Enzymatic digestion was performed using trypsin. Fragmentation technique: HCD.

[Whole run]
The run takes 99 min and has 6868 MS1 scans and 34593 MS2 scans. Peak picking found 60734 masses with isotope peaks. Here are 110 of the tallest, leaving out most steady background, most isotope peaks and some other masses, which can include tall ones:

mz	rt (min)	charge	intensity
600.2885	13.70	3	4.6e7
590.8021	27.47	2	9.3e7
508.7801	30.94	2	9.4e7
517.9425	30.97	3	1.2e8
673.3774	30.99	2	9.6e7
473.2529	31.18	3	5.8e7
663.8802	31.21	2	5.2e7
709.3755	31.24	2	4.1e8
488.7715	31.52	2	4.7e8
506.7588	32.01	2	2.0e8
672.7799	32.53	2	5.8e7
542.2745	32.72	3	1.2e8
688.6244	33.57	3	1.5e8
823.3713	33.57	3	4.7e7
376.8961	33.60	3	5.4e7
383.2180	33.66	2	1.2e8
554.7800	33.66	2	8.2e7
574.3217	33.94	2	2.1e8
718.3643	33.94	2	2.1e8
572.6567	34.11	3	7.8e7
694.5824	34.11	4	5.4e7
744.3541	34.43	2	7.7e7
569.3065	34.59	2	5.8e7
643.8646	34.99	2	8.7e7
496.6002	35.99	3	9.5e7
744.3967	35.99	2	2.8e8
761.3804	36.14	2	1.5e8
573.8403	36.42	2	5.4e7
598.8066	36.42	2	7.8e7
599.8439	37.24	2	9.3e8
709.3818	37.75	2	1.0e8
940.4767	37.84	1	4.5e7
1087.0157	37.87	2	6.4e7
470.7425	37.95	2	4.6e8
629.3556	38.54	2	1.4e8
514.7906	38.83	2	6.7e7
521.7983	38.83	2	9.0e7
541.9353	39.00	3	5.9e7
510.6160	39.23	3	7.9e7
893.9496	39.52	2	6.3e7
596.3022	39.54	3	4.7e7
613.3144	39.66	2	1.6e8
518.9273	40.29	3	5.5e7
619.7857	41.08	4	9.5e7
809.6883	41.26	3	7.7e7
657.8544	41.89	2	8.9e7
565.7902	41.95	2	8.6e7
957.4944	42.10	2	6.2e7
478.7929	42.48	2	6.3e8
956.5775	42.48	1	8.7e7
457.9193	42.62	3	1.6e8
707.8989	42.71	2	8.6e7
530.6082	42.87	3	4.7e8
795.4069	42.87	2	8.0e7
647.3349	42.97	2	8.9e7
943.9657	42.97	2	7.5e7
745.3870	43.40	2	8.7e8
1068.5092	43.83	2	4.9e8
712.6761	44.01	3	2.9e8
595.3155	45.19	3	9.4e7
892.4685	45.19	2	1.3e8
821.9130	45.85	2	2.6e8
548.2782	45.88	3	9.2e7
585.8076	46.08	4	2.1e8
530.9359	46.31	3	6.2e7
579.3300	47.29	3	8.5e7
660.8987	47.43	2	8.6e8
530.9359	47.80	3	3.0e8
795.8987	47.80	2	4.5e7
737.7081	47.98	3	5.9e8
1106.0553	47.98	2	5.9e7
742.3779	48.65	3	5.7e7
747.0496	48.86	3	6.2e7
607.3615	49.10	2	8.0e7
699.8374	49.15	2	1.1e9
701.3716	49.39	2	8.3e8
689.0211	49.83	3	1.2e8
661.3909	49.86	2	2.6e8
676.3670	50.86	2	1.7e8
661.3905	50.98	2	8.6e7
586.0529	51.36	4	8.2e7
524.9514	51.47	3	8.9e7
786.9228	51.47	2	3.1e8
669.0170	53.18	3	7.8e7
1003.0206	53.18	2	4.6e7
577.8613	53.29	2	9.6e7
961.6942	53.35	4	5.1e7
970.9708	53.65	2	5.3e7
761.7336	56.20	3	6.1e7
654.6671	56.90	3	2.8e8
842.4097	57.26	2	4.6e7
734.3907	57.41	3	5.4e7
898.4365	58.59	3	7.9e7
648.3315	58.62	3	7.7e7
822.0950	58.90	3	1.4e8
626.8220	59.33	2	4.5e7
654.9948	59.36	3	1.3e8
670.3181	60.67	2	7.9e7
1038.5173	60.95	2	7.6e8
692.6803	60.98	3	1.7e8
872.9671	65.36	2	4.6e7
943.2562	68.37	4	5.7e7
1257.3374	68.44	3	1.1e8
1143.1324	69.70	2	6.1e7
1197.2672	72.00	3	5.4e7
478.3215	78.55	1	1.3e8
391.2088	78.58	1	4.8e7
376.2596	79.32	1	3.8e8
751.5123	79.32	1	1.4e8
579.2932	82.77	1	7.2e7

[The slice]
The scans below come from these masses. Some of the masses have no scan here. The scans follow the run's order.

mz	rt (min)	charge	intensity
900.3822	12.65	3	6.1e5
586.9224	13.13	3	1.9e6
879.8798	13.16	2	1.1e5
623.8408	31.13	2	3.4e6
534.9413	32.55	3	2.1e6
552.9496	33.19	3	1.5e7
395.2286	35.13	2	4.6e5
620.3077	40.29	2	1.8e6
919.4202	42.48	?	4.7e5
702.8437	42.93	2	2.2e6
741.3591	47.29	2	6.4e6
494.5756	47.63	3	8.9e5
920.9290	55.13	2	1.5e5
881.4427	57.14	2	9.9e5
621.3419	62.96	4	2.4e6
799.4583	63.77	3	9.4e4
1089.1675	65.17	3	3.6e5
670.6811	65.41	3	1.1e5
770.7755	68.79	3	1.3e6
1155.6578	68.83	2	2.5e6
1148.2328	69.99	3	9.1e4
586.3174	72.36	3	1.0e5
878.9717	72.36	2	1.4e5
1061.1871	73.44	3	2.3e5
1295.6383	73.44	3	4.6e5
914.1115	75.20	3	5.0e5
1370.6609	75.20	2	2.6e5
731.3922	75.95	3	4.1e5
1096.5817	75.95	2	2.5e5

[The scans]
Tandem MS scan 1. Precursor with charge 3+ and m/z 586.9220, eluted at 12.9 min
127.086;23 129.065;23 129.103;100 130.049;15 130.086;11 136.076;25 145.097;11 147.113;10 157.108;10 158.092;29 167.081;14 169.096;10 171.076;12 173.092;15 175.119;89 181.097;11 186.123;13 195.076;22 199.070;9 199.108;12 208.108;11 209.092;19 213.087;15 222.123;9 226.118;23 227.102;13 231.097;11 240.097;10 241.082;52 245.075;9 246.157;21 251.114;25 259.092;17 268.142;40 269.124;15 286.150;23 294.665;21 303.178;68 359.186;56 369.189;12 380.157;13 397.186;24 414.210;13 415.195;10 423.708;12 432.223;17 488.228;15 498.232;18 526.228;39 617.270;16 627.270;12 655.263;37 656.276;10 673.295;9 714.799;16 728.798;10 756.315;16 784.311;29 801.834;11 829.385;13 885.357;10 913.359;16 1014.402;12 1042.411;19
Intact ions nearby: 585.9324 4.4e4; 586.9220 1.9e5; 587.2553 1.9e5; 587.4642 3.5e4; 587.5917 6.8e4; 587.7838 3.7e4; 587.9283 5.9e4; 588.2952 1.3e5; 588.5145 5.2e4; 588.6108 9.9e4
Assignments: 157.11 = y1-H2O, 158.09 = y1-NH3, 175.12 = y1, 231.10 = internal EE-CO, 241.08 = internal EE-H2O, 251.11 = b2-NH3, 259.09 = internal EE, 268.14 = b2, 286.15 = y2-NH3, 294.67 = y4++, 303.18 = y2, 359.19 = y5++, 369.19 = a3, 380.16 = b3-NH3, 397.19 = b3, 414.21 = y3-H2O, 415.20 = y3-NH3, 423.71 = y6++, 432.22 = y3, 488.23 = y7++, 498.23 = a4, 526.23 = b4, 617.27 = y9++, 655.26 = b5, 728.80 = b11++, 756.32 = a6, 784.31 = b6, 829.39 = y6-NH3, 885.36 = a7, 913.36 = b7, 1014.40 = a8, 1042.41 = b8
Suggested sequence: [-17.0265]-QREEEEEEEREQR (99%)

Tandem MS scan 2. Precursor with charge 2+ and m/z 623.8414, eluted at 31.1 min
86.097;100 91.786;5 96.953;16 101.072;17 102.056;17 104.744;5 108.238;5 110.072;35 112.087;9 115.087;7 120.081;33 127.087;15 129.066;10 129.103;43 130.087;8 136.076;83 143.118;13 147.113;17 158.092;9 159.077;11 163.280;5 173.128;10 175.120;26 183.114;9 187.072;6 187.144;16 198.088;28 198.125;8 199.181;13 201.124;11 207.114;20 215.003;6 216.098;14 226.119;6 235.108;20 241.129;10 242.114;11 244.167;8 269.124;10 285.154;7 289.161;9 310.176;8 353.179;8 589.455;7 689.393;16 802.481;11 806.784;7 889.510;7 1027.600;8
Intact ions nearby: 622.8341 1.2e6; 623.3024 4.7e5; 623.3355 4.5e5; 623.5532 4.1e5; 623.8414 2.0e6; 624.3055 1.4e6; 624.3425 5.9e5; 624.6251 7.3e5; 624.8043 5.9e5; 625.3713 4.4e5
Assignments: 86.10 = immonium L/I, 101.07 = a2, 112.09 = immonium R-NH3, 129.07 = b2, 158.09 = y1-NH3, 175.12 = y1, 198.09 = b3-H2O, 216.10 = b3, 269.12 = b4-H2O, 289.16 = y2, 689.39 = y6, 802.48 = y7, 889.51 = y8
Suggested sequence: AGSAASLSTLVNR (99%)

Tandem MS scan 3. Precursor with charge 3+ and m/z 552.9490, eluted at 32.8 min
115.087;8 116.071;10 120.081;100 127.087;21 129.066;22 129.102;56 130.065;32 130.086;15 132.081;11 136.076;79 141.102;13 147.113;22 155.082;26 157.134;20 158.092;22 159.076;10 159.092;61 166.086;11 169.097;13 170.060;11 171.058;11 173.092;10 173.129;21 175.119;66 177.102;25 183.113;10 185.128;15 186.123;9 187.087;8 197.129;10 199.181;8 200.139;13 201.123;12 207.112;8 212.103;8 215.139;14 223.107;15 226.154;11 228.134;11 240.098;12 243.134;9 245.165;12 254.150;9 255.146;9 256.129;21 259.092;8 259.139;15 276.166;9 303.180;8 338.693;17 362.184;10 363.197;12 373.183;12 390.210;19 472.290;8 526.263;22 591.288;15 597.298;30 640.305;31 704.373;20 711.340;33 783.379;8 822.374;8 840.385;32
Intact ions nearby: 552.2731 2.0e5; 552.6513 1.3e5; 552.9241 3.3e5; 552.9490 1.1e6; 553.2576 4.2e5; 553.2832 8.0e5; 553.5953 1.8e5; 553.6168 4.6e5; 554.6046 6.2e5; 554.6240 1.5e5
Assignments: 120.08 = immonium F, 136.08 = immonium Y, 158.09 = y1-NH3, 175.12 = y1, 259.14 = y2-NH3, 276.17 = y2, 373.18 = y3-NH3, 390.21 = y3, 591.29 = b5, 640.31 = y5, 704.37 = b6, 711.34 = y6, 822.37 = y7-H2O, 840.39 = y7
Suggested sequence: [+57.0215]-GFSKNILEASYNTR (55%); else GFSK[+57.0215]NILEASYNTR (15%); else something unlisted (30%)

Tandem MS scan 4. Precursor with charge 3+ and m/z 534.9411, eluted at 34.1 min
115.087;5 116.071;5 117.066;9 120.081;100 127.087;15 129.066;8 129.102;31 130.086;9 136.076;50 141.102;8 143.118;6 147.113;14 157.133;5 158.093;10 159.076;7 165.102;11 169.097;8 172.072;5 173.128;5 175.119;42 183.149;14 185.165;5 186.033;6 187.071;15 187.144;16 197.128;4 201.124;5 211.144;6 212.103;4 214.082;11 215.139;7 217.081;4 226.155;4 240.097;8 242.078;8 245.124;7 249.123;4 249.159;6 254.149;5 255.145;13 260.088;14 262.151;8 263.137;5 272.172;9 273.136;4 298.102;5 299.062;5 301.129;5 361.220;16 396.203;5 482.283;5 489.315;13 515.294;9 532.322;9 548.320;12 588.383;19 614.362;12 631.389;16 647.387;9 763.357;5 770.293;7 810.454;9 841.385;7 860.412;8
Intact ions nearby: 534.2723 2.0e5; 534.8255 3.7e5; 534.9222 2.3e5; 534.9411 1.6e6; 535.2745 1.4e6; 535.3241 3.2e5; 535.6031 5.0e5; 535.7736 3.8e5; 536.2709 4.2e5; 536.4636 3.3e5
Assignments: 158.09 = y1-NH3, 175.12 = y1, 240.10 = b2-NH3, 245.12 = y2-NH3, 262.15 = y2, 361.22 = y3, 515.29 = y4-NH3, 532.32 = y4, 614.36 = y5-NH3, 631.39 = y5, 770.29 = b7-H2O
Suggested sequence: QQGEETDAIVK[+43.0058]VSR (40%); else something unlisted (60%)

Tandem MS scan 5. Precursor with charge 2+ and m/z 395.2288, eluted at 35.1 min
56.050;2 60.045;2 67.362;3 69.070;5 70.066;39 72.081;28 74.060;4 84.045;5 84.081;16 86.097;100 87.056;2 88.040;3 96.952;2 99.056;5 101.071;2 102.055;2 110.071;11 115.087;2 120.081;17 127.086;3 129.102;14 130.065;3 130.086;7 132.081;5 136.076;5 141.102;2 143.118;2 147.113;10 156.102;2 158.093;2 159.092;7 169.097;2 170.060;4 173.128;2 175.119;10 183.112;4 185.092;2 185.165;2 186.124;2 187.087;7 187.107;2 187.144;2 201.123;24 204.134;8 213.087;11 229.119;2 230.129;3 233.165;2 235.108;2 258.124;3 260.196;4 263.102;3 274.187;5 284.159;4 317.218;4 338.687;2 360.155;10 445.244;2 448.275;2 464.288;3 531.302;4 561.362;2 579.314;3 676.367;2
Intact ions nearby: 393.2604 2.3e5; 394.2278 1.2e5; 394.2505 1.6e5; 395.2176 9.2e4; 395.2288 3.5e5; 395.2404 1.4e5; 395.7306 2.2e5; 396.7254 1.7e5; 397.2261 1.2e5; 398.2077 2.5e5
Assignments: 70.07 = immonium P, 84.08 = immonium K-NH3, 86.10 = immonium L/I, 88.04 = immonium D, 120.08 = immonium F, 129.10 = y1-H2O, 130.09 = y1-NH3, 147.11 = y1, 185.09 = internal PD-CO, 186.12 = y2-H2O, 187.11 = y2-NH3, 204.13 = y2, 213.09 = internal PD, 235.11 = internal DF-CO, 263.10 = internal DF, 317.22 = y3, 338.69 = y6++, 360.16 = internal PDF, 464.29 = y4, 579.31 = y5, 676.37 = y6
Suggested sequence: IPDFLGK (99%)

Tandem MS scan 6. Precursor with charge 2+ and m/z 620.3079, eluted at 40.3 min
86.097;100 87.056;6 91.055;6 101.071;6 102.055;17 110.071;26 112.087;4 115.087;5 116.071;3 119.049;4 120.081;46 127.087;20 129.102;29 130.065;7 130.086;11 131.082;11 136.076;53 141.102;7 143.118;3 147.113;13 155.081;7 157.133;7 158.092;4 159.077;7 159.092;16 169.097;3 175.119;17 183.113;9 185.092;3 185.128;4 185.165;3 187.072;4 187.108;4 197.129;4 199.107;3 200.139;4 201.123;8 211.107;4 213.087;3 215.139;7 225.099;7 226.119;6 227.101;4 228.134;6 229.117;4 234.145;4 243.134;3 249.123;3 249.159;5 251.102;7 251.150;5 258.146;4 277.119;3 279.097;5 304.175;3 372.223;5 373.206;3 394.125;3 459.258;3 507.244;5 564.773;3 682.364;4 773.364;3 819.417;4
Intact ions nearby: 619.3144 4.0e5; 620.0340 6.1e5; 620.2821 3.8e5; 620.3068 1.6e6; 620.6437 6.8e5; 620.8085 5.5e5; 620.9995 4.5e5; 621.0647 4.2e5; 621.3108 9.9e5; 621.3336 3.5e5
Assignments: 86.10 = immonium L/I, 87.06 = immonium N, 102.06 = immonium E, 120.08 = immonium F, 129.10 = y1-H2O, 130.09 = y1-NH3, 147.11 = y1, 159.09 = immonium W, 200.14 = a2, 211.11 = b2-NH3, 228.13 = b2, 258.15 = y2-H2O, 507.24 = y5
Suggested sequence: LNWATFSSGEK (45%); else TPHQRC[+57.0215]SPQK picked at isotope +1 (5%); else something unlisted (50%)

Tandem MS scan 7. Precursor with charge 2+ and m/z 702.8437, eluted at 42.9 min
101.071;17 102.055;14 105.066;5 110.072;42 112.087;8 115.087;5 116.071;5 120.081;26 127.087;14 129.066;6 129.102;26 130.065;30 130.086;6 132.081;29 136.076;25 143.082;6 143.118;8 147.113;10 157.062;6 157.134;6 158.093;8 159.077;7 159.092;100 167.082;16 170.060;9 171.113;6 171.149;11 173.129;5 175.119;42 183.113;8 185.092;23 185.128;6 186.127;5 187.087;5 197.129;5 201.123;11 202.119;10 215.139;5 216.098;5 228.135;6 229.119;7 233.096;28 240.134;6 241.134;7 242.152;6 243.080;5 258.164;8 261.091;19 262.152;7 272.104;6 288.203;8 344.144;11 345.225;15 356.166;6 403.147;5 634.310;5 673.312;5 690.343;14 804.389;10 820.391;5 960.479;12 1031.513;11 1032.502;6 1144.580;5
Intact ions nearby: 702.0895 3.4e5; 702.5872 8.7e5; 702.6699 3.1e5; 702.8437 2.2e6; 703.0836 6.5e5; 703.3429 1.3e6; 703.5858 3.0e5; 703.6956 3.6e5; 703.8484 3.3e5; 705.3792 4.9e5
Assignments: 101.07 = immonium Q, 112.09 = immonium R-NH3, 158.09 = y1-NH3, 159.09 = immonium W, 175.12 = y1, 201.12 = a2, 229.12 = b2, 288.20 = y2, 344.14 = b3, 345.23 = y3, 634.31 = y6, 820.39 = y7
Suggested sequence: IDDLQWSSDGIR (75%); else something unlisted (25%)

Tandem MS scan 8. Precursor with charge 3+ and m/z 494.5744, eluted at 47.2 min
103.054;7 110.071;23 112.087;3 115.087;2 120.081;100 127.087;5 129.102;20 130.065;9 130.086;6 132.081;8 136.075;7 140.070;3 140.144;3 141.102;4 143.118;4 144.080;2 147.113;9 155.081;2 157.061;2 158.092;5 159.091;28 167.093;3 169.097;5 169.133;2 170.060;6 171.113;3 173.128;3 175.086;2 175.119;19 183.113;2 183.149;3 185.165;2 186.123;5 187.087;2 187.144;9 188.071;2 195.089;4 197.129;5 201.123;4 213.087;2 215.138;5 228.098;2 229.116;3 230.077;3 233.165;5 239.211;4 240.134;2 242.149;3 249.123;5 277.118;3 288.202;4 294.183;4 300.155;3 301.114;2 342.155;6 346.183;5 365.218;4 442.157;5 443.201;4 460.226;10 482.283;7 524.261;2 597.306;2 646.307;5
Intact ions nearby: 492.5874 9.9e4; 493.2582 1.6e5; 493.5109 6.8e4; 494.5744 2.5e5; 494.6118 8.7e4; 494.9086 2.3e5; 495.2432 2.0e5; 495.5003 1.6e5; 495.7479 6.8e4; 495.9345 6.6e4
Assignments: 120.08 = immonium F, 129.10 = y1-H2O, 130.09 = y1-NH3, 147.11 = y1, 183.11 = y3++, 213.09 = b2-H2O, 294.18 = y2, 300.16 = internal DAI, 301.11 = internal NDA, 365.22 = y3, 442.16 = b4-H2O
Suggested sequence: ETNDAISSAVEAFK (50%); else FGHVTFFWNGNR (25%); else something unlisted (25%)

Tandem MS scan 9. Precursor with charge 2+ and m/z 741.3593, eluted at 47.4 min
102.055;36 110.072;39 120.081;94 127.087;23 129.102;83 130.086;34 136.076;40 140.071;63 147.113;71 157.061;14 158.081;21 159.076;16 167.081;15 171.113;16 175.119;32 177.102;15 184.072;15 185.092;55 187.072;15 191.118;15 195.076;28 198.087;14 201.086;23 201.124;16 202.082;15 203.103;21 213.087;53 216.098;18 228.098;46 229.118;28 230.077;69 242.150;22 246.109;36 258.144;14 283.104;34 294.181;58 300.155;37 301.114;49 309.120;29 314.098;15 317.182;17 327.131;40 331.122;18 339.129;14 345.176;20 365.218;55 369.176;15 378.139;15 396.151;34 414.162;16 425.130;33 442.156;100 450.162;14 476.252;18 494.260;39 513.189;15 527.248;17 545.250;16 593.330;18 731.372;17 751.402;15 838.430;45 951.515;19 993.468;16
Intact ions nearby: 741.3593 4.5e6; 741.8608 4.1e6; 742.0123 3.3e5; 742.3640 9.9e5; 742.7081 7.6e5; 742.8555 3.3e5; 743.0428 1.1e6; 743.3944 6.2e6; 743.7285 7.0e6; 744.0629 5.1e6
Assignments: 102.06 = a1, 120.08 = immonium F, 129.10 = y1-H2O, 130.09 = y1-NH3, 147.11 = y1, 203.10 = a2, 213.09 = b2-H2O, 228.10 = internal SSA-H2O, 246.11 = internal SSA, 258.14 = internal SAV, 294.18 = y2, 300.16 = internal DAI, 301.11 = internal NDA, 327.13 = b3-H2O, 331.12 = internal TND, 345.18 = internal SSAV, 365.22 = y3, 442.16 = b4-H2O, 476.25 = y4-H2O, 494.26 = y4, 513.19 = b5-H2O, 593.33 = y5, 751.40 = y7, 838.43 = y8, 951.52 = y9
Suggested sequence: ETNDAISSAVEAFK (99%)

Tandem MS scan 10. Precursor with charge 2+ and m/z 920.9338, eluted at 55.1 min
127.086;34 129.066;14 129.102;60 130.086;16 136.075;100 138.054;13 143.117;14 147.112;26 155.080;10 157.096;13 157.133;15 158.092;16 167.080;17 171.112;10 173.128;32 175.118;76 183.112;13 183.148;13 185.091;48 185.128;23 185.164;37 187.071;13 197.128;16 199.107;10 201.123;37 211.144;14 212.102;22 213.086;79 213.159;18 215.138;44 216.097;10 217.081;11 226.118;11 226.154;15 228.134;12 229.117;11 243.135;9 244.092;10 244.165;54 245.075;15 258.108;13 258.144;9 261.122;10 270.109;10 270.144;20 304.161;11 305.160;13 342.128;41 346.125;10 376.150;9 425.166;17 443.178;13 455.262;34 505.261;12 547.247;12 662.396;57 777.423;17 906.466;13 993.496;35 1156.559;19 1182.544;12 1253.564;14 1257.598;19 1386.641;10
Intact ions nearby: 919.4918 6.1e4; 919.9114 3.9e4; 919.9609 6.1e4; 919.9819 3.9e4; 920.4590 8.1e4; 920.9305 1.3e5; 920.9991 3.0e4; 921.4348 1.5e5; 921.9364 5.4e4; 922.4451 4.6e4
Assignments: 136.08 = immonium Y, 158.09 = y1-NH3, 175.12 = y1, 215.14 = a2, 228.13 = internal GVA, 243.14 = b2, 305.16 = y2-NH3, 342.13 = internal PDE, 346.13 = internal DET, 443.18 = internal PDET, 662.40 = y6, 777.42 = y7, 906.47 = y8, 993.50 = y9, 1156.56 = y10, 1257.60 = y11, 1386.64 = y12
Suggested sequence: EIPDETYSEDGVALFR (99%)

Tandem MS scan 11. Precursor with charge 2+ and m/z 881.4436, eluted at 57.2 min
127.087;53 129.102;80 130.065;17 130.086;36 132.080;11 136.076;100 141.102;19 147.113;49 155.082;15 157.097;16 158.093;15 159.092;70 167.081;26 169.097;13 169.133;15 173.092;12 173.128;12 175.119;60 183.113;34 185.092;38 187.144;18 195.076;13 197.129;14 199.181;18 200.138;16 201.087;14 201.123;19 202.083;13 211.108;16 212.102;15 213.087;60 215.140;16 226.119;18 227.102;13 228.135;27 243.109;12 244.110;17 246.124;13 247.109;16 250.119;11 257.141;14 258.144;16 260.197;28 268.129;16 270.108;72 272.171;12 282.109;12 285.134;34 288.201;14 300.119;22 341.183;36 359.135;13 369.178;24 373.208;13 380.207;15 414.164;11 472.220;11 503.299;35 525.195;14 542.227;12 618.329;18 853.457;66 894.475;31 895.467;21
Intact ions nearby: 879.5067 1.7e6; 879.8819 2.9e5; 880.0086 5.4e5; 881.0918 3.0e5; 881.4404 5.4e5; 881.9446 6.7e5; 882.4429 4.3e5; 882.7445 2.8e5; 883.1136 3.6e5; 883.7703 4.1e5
Assignments: 129.10 = y1-H2O, 130.09 = y1-NH3, 136.08 = immonium Y, 147.11 = y1, 159.09 = immonium W, 260.20 = y2, 282.11 = internal PDS-H2O, 300.12 = internal PDS, 359.14 = internal DGW, 414.16 = internal NPDS, 472.22 = internal LDGW, 503.30 = y4, 618.33 = y5, 894.48 = y7
Suggested sequence: VNPDSNQIYLDGWLK (40%); else INPDSNQVYLDGWLK (25%); else something unlisted (35%)

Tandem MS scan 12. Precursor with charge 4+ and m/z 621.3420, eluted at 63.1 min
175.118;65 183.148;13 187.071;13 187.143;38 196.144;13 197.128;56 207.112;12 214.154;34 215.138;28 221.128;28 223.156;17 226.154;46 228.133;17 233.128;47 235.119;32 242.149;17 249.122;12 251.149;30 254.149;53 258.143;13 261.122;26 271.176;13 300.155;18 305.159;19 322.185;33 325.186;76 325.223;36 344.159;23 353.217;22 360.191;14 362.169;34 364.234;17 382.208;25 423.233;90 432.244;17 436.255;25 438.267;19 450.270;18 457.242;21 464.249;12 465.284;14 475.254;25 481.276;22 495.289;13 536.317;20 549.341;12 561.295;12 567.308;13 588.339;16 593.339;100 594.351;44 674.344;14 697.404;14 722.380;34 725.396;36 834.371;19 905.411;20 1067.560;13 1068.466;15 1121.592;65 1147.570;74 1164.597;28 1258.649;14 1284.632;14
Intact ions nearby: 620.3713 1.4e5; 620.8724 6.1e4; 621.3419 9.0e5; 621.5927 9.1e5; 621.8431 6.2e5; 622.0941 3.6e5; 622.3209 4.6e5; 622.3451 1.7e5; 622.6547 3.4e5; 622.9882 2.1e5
Assignments: nothing assigned
Suggested sequence: no reliable match

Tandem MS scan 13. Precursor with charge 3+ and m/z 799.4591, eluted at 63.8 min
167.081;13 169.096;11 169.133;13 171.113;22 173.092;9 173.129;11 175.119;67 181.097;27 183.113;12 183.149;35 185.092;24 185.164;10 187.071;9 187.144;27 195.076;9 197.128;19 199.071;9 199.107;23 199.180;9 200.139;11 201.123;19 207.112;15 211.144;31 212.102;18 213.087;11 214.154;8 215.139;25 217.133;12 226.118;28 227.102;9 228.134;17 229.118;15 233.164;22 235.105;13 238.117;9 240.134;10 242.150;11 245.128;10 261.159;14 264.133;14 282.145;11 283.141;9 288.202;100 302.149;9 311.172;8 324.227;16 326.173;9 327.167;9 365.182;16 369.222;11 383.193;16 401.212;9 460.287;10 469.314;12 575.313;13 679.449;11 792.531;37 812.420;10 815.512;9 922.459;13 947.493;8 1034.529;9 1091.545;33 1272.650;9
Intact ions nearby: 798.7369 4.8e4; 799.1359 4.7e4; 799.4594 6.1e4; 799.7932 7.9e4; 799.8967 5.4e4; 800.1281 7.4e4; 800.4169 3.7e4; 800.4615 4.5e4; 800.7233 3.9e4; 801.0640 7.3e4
Assignments: 175.12 = y1, 288.20 = y2, 324.23 = internal LPI, 327.17 = internal PQT, 469.31 = b4, 575.31 = y5, 679.45 = b6, 792.53 = b7, 947.49 = y8, 1034.53 = y9, 1091.55 = y10
Suggested sequence: KLNLPILPTTTIGSFPQTADLR (90%)

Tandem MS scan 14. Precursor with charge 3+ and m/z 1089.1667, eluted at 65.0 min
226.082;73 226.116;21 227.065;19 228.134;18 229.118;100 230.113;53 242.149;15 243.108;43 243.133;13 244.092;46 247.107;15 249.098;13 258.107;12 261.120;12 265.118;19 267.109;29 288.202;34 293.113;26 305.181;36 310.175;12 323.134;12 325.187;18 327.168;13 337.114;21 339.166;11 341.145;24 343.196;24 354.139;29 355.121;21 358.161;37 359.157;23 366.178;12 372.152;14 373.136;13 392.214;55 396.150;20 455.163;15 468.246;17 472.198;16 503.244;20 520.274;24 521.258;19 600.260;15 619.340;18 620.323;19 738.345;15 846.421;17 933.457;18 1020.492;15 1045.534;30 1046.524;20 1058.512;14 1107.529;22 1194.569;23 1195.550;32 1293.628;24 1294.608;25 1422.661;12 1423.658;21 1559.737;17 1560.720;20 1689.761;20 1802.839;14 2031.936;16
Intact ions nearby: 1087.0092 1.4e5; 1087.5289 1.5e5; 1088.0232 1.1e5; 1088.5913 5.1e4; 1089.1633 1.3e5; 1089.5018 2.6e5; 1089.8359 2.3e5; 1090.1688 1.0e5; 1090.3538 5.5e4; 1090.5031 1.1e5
Assignments: 229.12 = b2, 305.18 = y3, 310.18 = y6++, 325.19 = internal TQI-H2O, 341.15 = internal ETQ-H2O, 343.20 = internal TQI, 354.14 = internal ENQ-H2O, 358.16 = b3, 359.16 = internal ETQ, 366.18 = y7-NH3++, 372.15 = internal ENQ, 392.21 = y4, 396.15 = internal EHE, 472.20 = b4, 503.24 = y5-NH3, 520.27 = y5, 600.26 = b5, 619.34 = y6, 933.46 = y9, 1020.49 = y10, 1107.53 = y11, 1194.57 = y12, 1195.55 = b21++, 1293.63 = y13, 1422.66 = y14, 1559.74 = y15, 1560.72 = b13-NH3, 1689.76 = b14-NH3, 2031.94 = y19
Suggested sequence: DIENQYETQITQ[+0.9840]IEHEVSSSGQEVQSSAK (35%); else DIENQYETQ[+0.9840]ITQIEHEVSSSGQEVQSSAK (10%); else DIENQYETQITQIEHEVSSSGQEVQSSAK picked at isotope +1 (5%); else something unlisted (50%)

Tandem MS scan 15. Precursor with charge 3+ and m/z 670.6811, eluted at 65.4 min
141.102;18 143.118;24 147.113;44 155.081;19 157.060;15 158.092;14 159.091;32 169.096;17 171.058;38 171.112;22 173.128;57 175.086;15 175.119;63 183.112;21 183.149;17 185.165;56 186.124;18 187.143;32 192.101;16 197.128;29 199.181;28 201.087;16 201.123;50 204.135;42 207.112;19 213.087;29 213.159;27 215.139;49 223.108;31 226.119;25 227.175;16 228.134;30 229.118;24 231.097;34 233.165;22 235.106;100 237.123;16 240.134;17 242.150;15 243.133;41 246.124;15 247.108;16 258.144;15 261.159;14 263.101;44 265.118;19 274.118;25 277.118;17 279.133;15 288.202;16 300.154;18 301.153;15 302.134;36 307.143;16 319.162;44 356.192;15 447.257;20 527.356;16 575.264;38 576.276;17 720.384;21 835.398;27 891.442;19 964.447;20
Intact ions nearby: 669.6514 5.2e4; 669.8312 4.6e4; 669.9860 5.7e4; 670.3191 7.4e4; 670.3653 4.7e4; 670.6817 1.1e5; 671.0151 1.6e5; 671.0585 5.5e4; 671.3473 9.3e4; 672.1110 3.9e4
Assignments: 147.11 = y1, 173.13 = a2, 183.11 = b2-H2O, 186.12 = y2-H2O, 201.12 = b2, 204.14 = y2, 300.15 = internal EAV, 301.15 = y3-H2O, 302.13 = y3-NH3, 319.16 = y3, 447.26 = y4, 891.44 = y8
Suggested sequence: LSYTEAVEILEESVKN[+0.9840]GK (80%); else something unlisted (20%)

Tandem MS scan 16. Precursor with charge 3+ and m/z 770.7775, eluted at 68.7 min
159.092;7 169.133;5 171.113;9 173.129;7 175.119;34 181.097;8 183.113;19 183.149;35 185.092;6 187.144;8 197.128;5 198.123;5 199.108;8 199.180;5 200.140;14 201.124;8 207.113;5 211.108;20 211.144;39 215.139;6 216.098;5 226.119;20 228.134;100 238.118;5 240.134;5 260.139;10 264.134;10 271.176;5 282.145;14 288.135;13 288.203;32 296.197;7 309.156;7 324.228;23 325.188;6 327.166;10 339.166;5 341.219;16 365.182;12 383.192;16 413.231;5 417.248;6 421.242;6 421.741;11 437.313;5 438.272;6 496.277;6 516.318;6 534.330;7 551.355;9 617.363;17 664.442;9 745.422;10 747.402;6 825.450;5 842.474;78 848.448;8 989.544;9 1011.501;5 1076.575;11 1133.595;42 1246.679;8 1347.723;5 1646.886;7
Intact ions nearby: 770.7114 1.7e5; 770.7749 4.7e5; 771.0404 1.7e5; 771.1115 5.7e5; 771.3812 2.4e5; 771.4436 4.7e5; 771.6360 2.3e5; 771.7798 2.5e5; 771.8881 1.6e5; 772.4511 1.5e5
Assignments: 171.11 = internal IG, 173.13 = internal TV-CO, 175.12 = y1, 181.10 = internal PT-H2O, 183.11 = internal TV-H2O, 183.15 = internal LP-CO, 187.14 = internal TI-CO, 197.13 = internal TI-H2O, 198.12 = internal PQ-CO, 199.11 = internal PT, 200.14 = a2, 201.12 = internal TV, 211.11 = b2-NH3, 211.14 = internal LP, 215.14 = internal TI, 226.12 = internal PQ, 228.13 = b2, 271.18 = y2-NH3, 288.20 = y2, 309.16 = internal PQT-H2O, 324.23 = internal LPI, 325.19 = internal NLP, 327.17 = internal PQT, 341.22 = b3, 413.23 = y7-NH3++, 417.25 = y3, 421.24 = b4-NH3, 421.74 = y7++, 437.31 = internal LPIL, 438.27 = b4, 516.32 = y4, 534.33 = b5-NH3, 551.36 = b5, 617.36 = y5, 664.44 = b6, 745.42 = y6, 825.45 = y7-NH3, 842.47 = y7, 989.54 = y8, 1076.58 = y9, 1133.60 = y10, 1246.68 = y11, 1347.72 = y12, 1646.89 = y15
Suggested sequence: LNLPILPTTTIGSFPQTVELR (99%)

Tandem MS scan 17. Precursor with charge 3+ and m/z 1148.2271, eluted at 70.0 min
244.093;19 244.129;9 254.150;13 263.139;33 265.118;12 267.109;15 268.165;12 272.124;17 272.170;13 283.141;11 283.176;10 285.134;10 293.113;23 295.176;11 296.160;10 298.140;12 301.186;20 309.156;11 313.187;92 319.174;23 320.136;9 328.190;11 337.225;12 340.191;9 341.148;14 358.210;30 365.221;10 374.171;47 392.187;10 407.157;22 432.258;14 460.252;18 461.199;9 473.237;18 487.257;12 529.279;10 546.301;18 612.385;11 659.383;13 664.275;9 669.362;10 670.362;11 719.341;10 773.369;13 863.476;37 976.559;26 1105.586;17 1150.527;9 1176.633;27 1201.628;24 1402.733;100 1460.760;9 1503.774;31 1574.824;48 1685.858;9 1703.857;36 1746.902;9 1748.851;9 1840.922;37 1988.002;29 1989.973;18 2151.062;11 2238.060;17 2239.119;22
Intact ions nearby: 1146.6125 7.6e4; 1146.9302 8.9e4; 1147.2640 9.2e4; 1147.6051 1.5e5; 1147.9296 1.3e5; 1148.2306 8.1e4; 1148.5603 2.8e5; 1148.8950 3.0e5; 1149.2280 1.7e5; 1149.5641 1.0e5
Assignments: 244.09 = internal EN, 263.14 = internal VY, 265.12 = internal YE-CO, 267.11 = internal HE, 285.13 = internal FH, 293.11 = internal YE, 295.18 = b3-H2O, 296.16 = b3-NH3, 298.14 = internal PEA, 313.19 = b3, 319.17 = y3, 341.15 = internal ENP, 374.17 = internal PEF, 407.16 = internal YEN, 432.26 = y4, 487.26 = internal PEFL, 529.28 = y5-NH3, 546.30 = y5, 659.38 = y6, 719.34 = b6, 863.48 = y8, 976.56 = y9, 1105.59 = y10, 1176.63 = y11, 1402.73 = y13, 1503.77 = y14, 1574.82 = y15, 1685.86 = y16-H2O, 1703.86 = y16, 1840.92 = y17, 1988.00 = y18, 2151.06 = y19, 2238.06 = y20
Suggested sequence: NVVYENPEFLSYFHEATPEAELGFLNIGSR (99%)

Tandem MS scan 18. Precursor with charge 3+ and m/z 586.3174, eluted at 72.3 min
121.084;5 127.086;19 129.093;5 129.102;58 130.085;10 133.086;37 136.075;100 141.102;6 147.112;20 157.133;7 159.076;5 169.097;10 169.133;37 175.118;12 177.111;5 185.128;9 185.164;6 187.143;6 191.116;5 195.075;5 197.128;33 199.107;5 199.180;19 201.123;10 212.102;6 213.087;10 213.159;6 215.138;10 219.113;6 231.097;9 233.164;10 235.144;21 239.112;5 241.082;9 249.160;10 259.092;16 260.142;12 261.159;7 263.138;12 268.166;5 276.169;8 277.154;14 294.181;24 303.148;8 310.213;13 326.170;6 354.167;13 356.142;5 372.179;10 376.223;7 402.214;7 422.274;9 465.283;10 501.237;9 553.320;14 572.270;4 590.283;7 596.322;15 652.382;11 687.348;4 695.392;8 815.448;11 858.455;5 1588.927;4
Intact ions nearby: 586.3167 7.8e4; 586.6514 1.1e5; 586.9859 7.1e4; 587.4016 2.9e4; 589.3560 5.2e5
Assignments: 129.10 = y1-H2O, 130.09 = y1-NH3, 136.08 = immonium Y, 147.11 = y1, 231.10 = a2, 241.08 = b2-H2O, 259.09 = b2, 268.17 = internal APV, 276.17 = y2-H2O, 277.15 = y2-NH3, 294.18 = y2, 310.21 = internal PVL, 354.17 = b3-H2O, 372.18 = b3, 376.22 = internal VLY, 402.21 = internal VMK[+43.0058], 465.28 = y3, 501.24 = b4-H2O, 572.27 = b5-H2O, 590.28 = b5, 596.32 = y4, 695.39 = y5, 858.46 = y6
Suggested sequence: EELFAPVLYVMK[+43.0058]FK (90%)

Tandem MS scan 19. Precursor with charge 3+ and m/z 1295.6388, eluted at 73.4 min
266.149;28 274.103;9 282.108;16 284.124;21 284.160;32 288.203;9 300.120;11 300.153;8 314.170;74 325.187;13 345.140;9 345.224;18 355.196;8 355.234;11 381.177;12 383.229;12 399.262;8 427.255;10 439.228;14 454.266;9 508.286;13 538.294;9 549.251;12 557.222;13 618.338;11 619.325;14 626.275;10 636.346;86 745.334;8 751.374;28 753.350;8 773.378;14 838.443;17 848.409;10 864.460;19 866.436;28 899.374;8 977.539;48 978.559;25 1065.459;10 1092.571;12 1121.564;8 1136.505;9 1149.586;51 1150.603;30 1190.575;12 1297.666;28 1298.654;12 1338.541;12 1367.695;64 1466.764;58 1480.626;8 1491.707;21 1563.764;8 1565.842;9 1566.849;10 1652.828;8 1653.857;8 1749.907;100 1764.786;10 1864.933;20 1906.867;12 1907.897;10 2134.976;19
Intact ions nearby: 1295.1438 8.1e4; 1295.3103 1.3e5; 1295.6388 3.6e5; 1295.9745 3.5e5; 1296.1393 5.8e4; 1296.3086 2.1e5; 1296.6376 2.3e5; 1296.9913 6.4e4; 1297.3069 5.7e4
Assignments: 266.15 = internal PSV-H2O, 274.10 = internal DAS, 282.11 = internal DPS-H2O, 284.12 = internal PAD, 284.16 = internal PSV, 300.12 = internal DPS, 300.15 = internal ALD, 314.17 = b3, 345.14 = internal ADAS, 345.22 = y3, 383.23 = internal PSVV, 399.26 = a4, 427.26 = b4, 454.27 = internal PSVVA, 508.29 = y4, 557.22 = internal PADASD, 619.33 = y5-NH3, 636.35 = y5, 751.37 = y6, 838.44 = a9, 864.46 = y7, 866.44 = b9, 977.54 = y8, 1092.57 = y9, 1121.56 = b12, 1149.59 = y10, 1190.58 = b13-H2O, 1367.70 = y12, 1466.76 = y13, 1491.71 = b16, 1565.84 = y14, 1566.85 = y14 isotope, 1749.91 = y16, 1764.79 = b19, 1864.93 = y17, 1906.87 = b21, 2134.98 = b23
Suggested sequence: LEAISTGGHPASSPADASDAALDPSVVAFGDLIDQYLGR picked at isotope +1 (99%)

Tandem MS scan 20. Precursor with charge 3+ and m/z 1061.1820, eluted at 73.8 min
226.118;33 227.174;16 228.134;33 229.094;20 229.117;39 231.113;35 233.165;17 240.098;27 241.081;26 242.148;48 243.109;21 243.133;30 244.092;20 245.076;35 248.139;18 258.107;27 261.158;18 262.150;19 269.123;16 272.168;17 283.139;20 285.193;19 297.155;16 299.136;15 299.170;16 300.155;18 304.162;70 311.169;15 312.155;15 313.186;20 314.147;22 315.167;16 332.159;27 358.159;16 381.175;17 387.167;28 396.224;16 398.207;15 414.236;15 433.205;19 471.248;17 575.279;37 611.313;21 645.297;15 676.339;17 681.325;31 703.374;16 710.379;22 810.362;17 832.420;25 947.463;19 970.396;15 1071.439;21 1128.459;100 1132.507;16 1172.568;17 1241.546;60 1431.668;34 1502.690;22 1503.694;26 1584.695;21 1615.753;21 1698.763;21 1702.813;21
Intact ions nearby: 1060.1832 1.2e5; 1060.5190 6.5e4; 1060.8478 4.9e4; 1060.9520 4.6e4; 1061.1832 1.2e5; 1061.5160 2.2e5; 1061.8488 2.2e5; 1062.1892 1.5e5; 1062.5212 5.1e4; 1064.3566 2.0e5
Assignments: 242.15 = b3, 285.19 = a4, 304.16 = y2, 313.19 = b4, 315.17 = internal AAAT, 332.16 = y5-H2O++, 358.16 = internal IDE, 396.22 = b5-H2O, 414.24 = b5, 433.21 = y3, 471.25 = b6, 611.31 = b8-H2O, 681.33 = y5, 710.38 = b9-H2O, 810.36 = y6, 970.40 = y7, 1071.44 = y8, 1128.46 = y9, 1241.55 = y10, 1584.70 = y13
Suggested sequence: VAAATGGTVQTSVNNIIDEVLGTC[+57.0215]ETFEER (90%)

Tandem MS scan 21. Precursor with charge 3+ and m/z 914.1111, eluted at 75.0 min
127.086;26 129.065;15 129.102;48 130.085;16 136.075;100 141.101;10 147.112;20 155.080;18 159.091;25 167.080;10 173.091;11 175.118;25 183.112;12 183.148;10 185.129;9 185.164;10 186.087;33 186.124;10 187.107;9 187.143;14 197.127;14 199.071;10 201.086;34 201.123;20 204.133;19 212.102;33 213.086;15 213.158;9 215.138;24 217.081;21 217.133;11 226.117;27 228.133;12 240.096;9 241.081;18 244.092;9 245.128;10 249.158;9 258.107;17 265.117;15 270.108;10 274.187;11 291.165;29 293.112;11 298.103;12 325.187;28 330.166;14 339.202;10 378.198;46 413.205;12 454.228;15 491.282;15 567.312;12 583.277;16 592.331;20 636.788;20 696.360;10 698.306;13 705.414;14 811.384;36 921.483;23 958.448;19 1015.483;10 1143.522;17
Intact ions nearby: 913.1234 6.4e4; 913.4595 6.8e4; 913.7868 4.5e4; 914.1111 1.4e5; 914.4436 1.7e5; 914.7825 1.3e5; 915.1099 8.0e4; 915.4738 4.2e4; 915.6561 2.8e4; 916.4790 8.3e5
Assignments: 129.10 = y1-H2O, 130.09 = y1-NH3, 136.08 = immonium Y, 147.11 = y1, 183.15 = a2, 186.12 = y2-H2O, 187.11 = y2-NH3, 204.13 = y2, 291.17 = y3, 325.19 = b3, 330.17 = internal LSE, 378.20 = y4, 454.23 = internal PNLE, 491.28 = y5, 567.31 = b5, 592.33 = y6, 696.36 = b6, 705.41 = y7, 811.38 = b7, 921.48 = y9, 958.45 = b8, 1015.48 = b9, 1143.52 = b10
Suggested sequence: IPNLEEDFGQEAAEYLSELTLSSGK (98%)

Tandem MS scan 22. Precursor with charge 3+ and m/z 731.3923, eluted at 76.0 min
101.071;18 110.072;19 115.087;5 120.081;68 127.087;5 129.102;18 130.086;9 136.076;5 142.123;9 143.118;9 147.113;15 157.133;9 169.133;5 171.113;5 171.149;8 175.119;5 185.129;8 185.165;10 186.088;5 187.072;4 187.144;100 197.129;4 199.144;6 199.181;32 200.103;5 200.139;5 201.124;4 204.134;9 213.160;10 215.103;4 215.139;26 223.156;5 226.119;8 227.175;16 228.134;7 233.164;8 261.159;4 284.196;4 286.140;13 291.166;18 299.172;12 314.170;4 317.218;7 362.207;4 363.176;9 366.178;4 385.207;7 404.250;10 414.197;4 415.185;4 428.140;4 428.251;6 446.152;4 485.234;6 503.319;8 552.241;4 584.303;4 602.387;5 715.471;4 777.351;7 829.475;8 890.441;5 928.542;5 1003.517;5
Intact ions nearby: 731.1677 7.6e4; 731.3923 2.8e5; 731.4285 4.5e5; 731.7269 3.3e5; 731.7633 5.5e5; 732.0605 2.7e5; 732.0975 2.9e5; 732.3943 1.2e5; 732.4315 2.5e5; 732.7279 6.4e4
Assignments: 101.07 = immonium Q, 120.08 = immonium F, 129.10 = y1-H2O, 130.09 = y1-NH3, 147.11 = y1, 199.18 = a2, 227.18 = b2, 286.14 = internal VDA, 299.17 = internal ANL, 314.17 = internal VVD, 317.22 = y3, 385.21 = internal VVDA, 414.20 = internal DAVQ, 428.25 = y4-NH3, 829.48 = y8, 928.54 = y9
Suggested sequence: LIAGDSDFFANLVVDAVQAVK (90%)

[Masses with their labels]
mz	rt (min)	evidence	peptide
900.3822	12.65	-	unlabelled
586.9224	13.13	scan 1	[-17.0265]-QREEEEEEEREQR
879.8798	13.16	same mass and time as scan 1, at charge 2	[-17.0265]-QREEEEEEEREQR
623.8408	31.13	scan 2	AGSAASLSTLVNR
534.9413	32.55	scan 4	QQGEETDAIVK[+43.0058]VSR (only a guess)
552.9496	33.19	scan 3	[+57.0215]-GFSKNILEASYNTR (uncertain)
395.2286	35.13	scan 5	IPDFLGK
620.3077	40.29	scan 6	LNWATFSSGEK (only a guess)
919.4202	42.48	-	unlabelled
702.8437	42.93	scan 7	IDDLQWSSDGIR (uncertain)
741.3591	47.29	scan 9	ETNDAISSAVEAFK
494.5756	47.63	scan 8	ETNDAISSAVEAFK (only a guess)
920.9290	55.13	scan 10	EIPDETYSEDGVALFR
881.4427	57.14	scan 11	VNPDSNQIYLDGWLK (only a guess)
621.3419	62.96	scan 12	unlabelled
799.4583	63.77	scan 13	KLNLPILPTTTIGSFPQTADLR
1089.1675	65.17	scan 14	DIENQYETQITQ[+0.9840]IEHEVSSSGQEVQSSAK (only a guess)
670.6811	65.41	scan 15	LSYTEAVEILEESVKN[+0.9840]GK (uncertain)
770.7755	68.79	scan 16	LNLPILPTTTIGSFPQTVELR
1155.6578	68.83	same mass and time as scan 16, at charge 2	LNLPILPTTTIGSFPQTVELR
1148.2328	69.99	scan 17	NVVYENPEFLSYFHEATPEAELGFLNIGSR
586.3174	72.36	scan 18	EELFAPVLYVMK[+43.0058]FK
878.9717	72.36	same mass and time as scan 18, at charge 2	EELFAPVLYVMK[+43.0058]FK
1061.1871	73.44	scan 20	VAAATGGTVQTSVNNIIDEVLGTC[+57.0215]ETFEER
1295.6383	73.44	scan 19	LEAISTGGHPASSPADASDAALDPSVVAFGDLIDQYLGR picked at isotope +1
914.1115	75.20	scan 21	IPNLEEDFGQEAAEYLSELTLSSGK
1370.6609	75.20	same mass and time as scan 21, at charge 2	IPNLEEDFGQEAAEYLSELTLSSGK
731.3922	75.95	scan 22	LIAGDSDFFANLVVDAVQAVK
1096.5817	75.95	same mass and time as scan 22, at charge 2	LIAGDSDFFANLVVDAVQAVK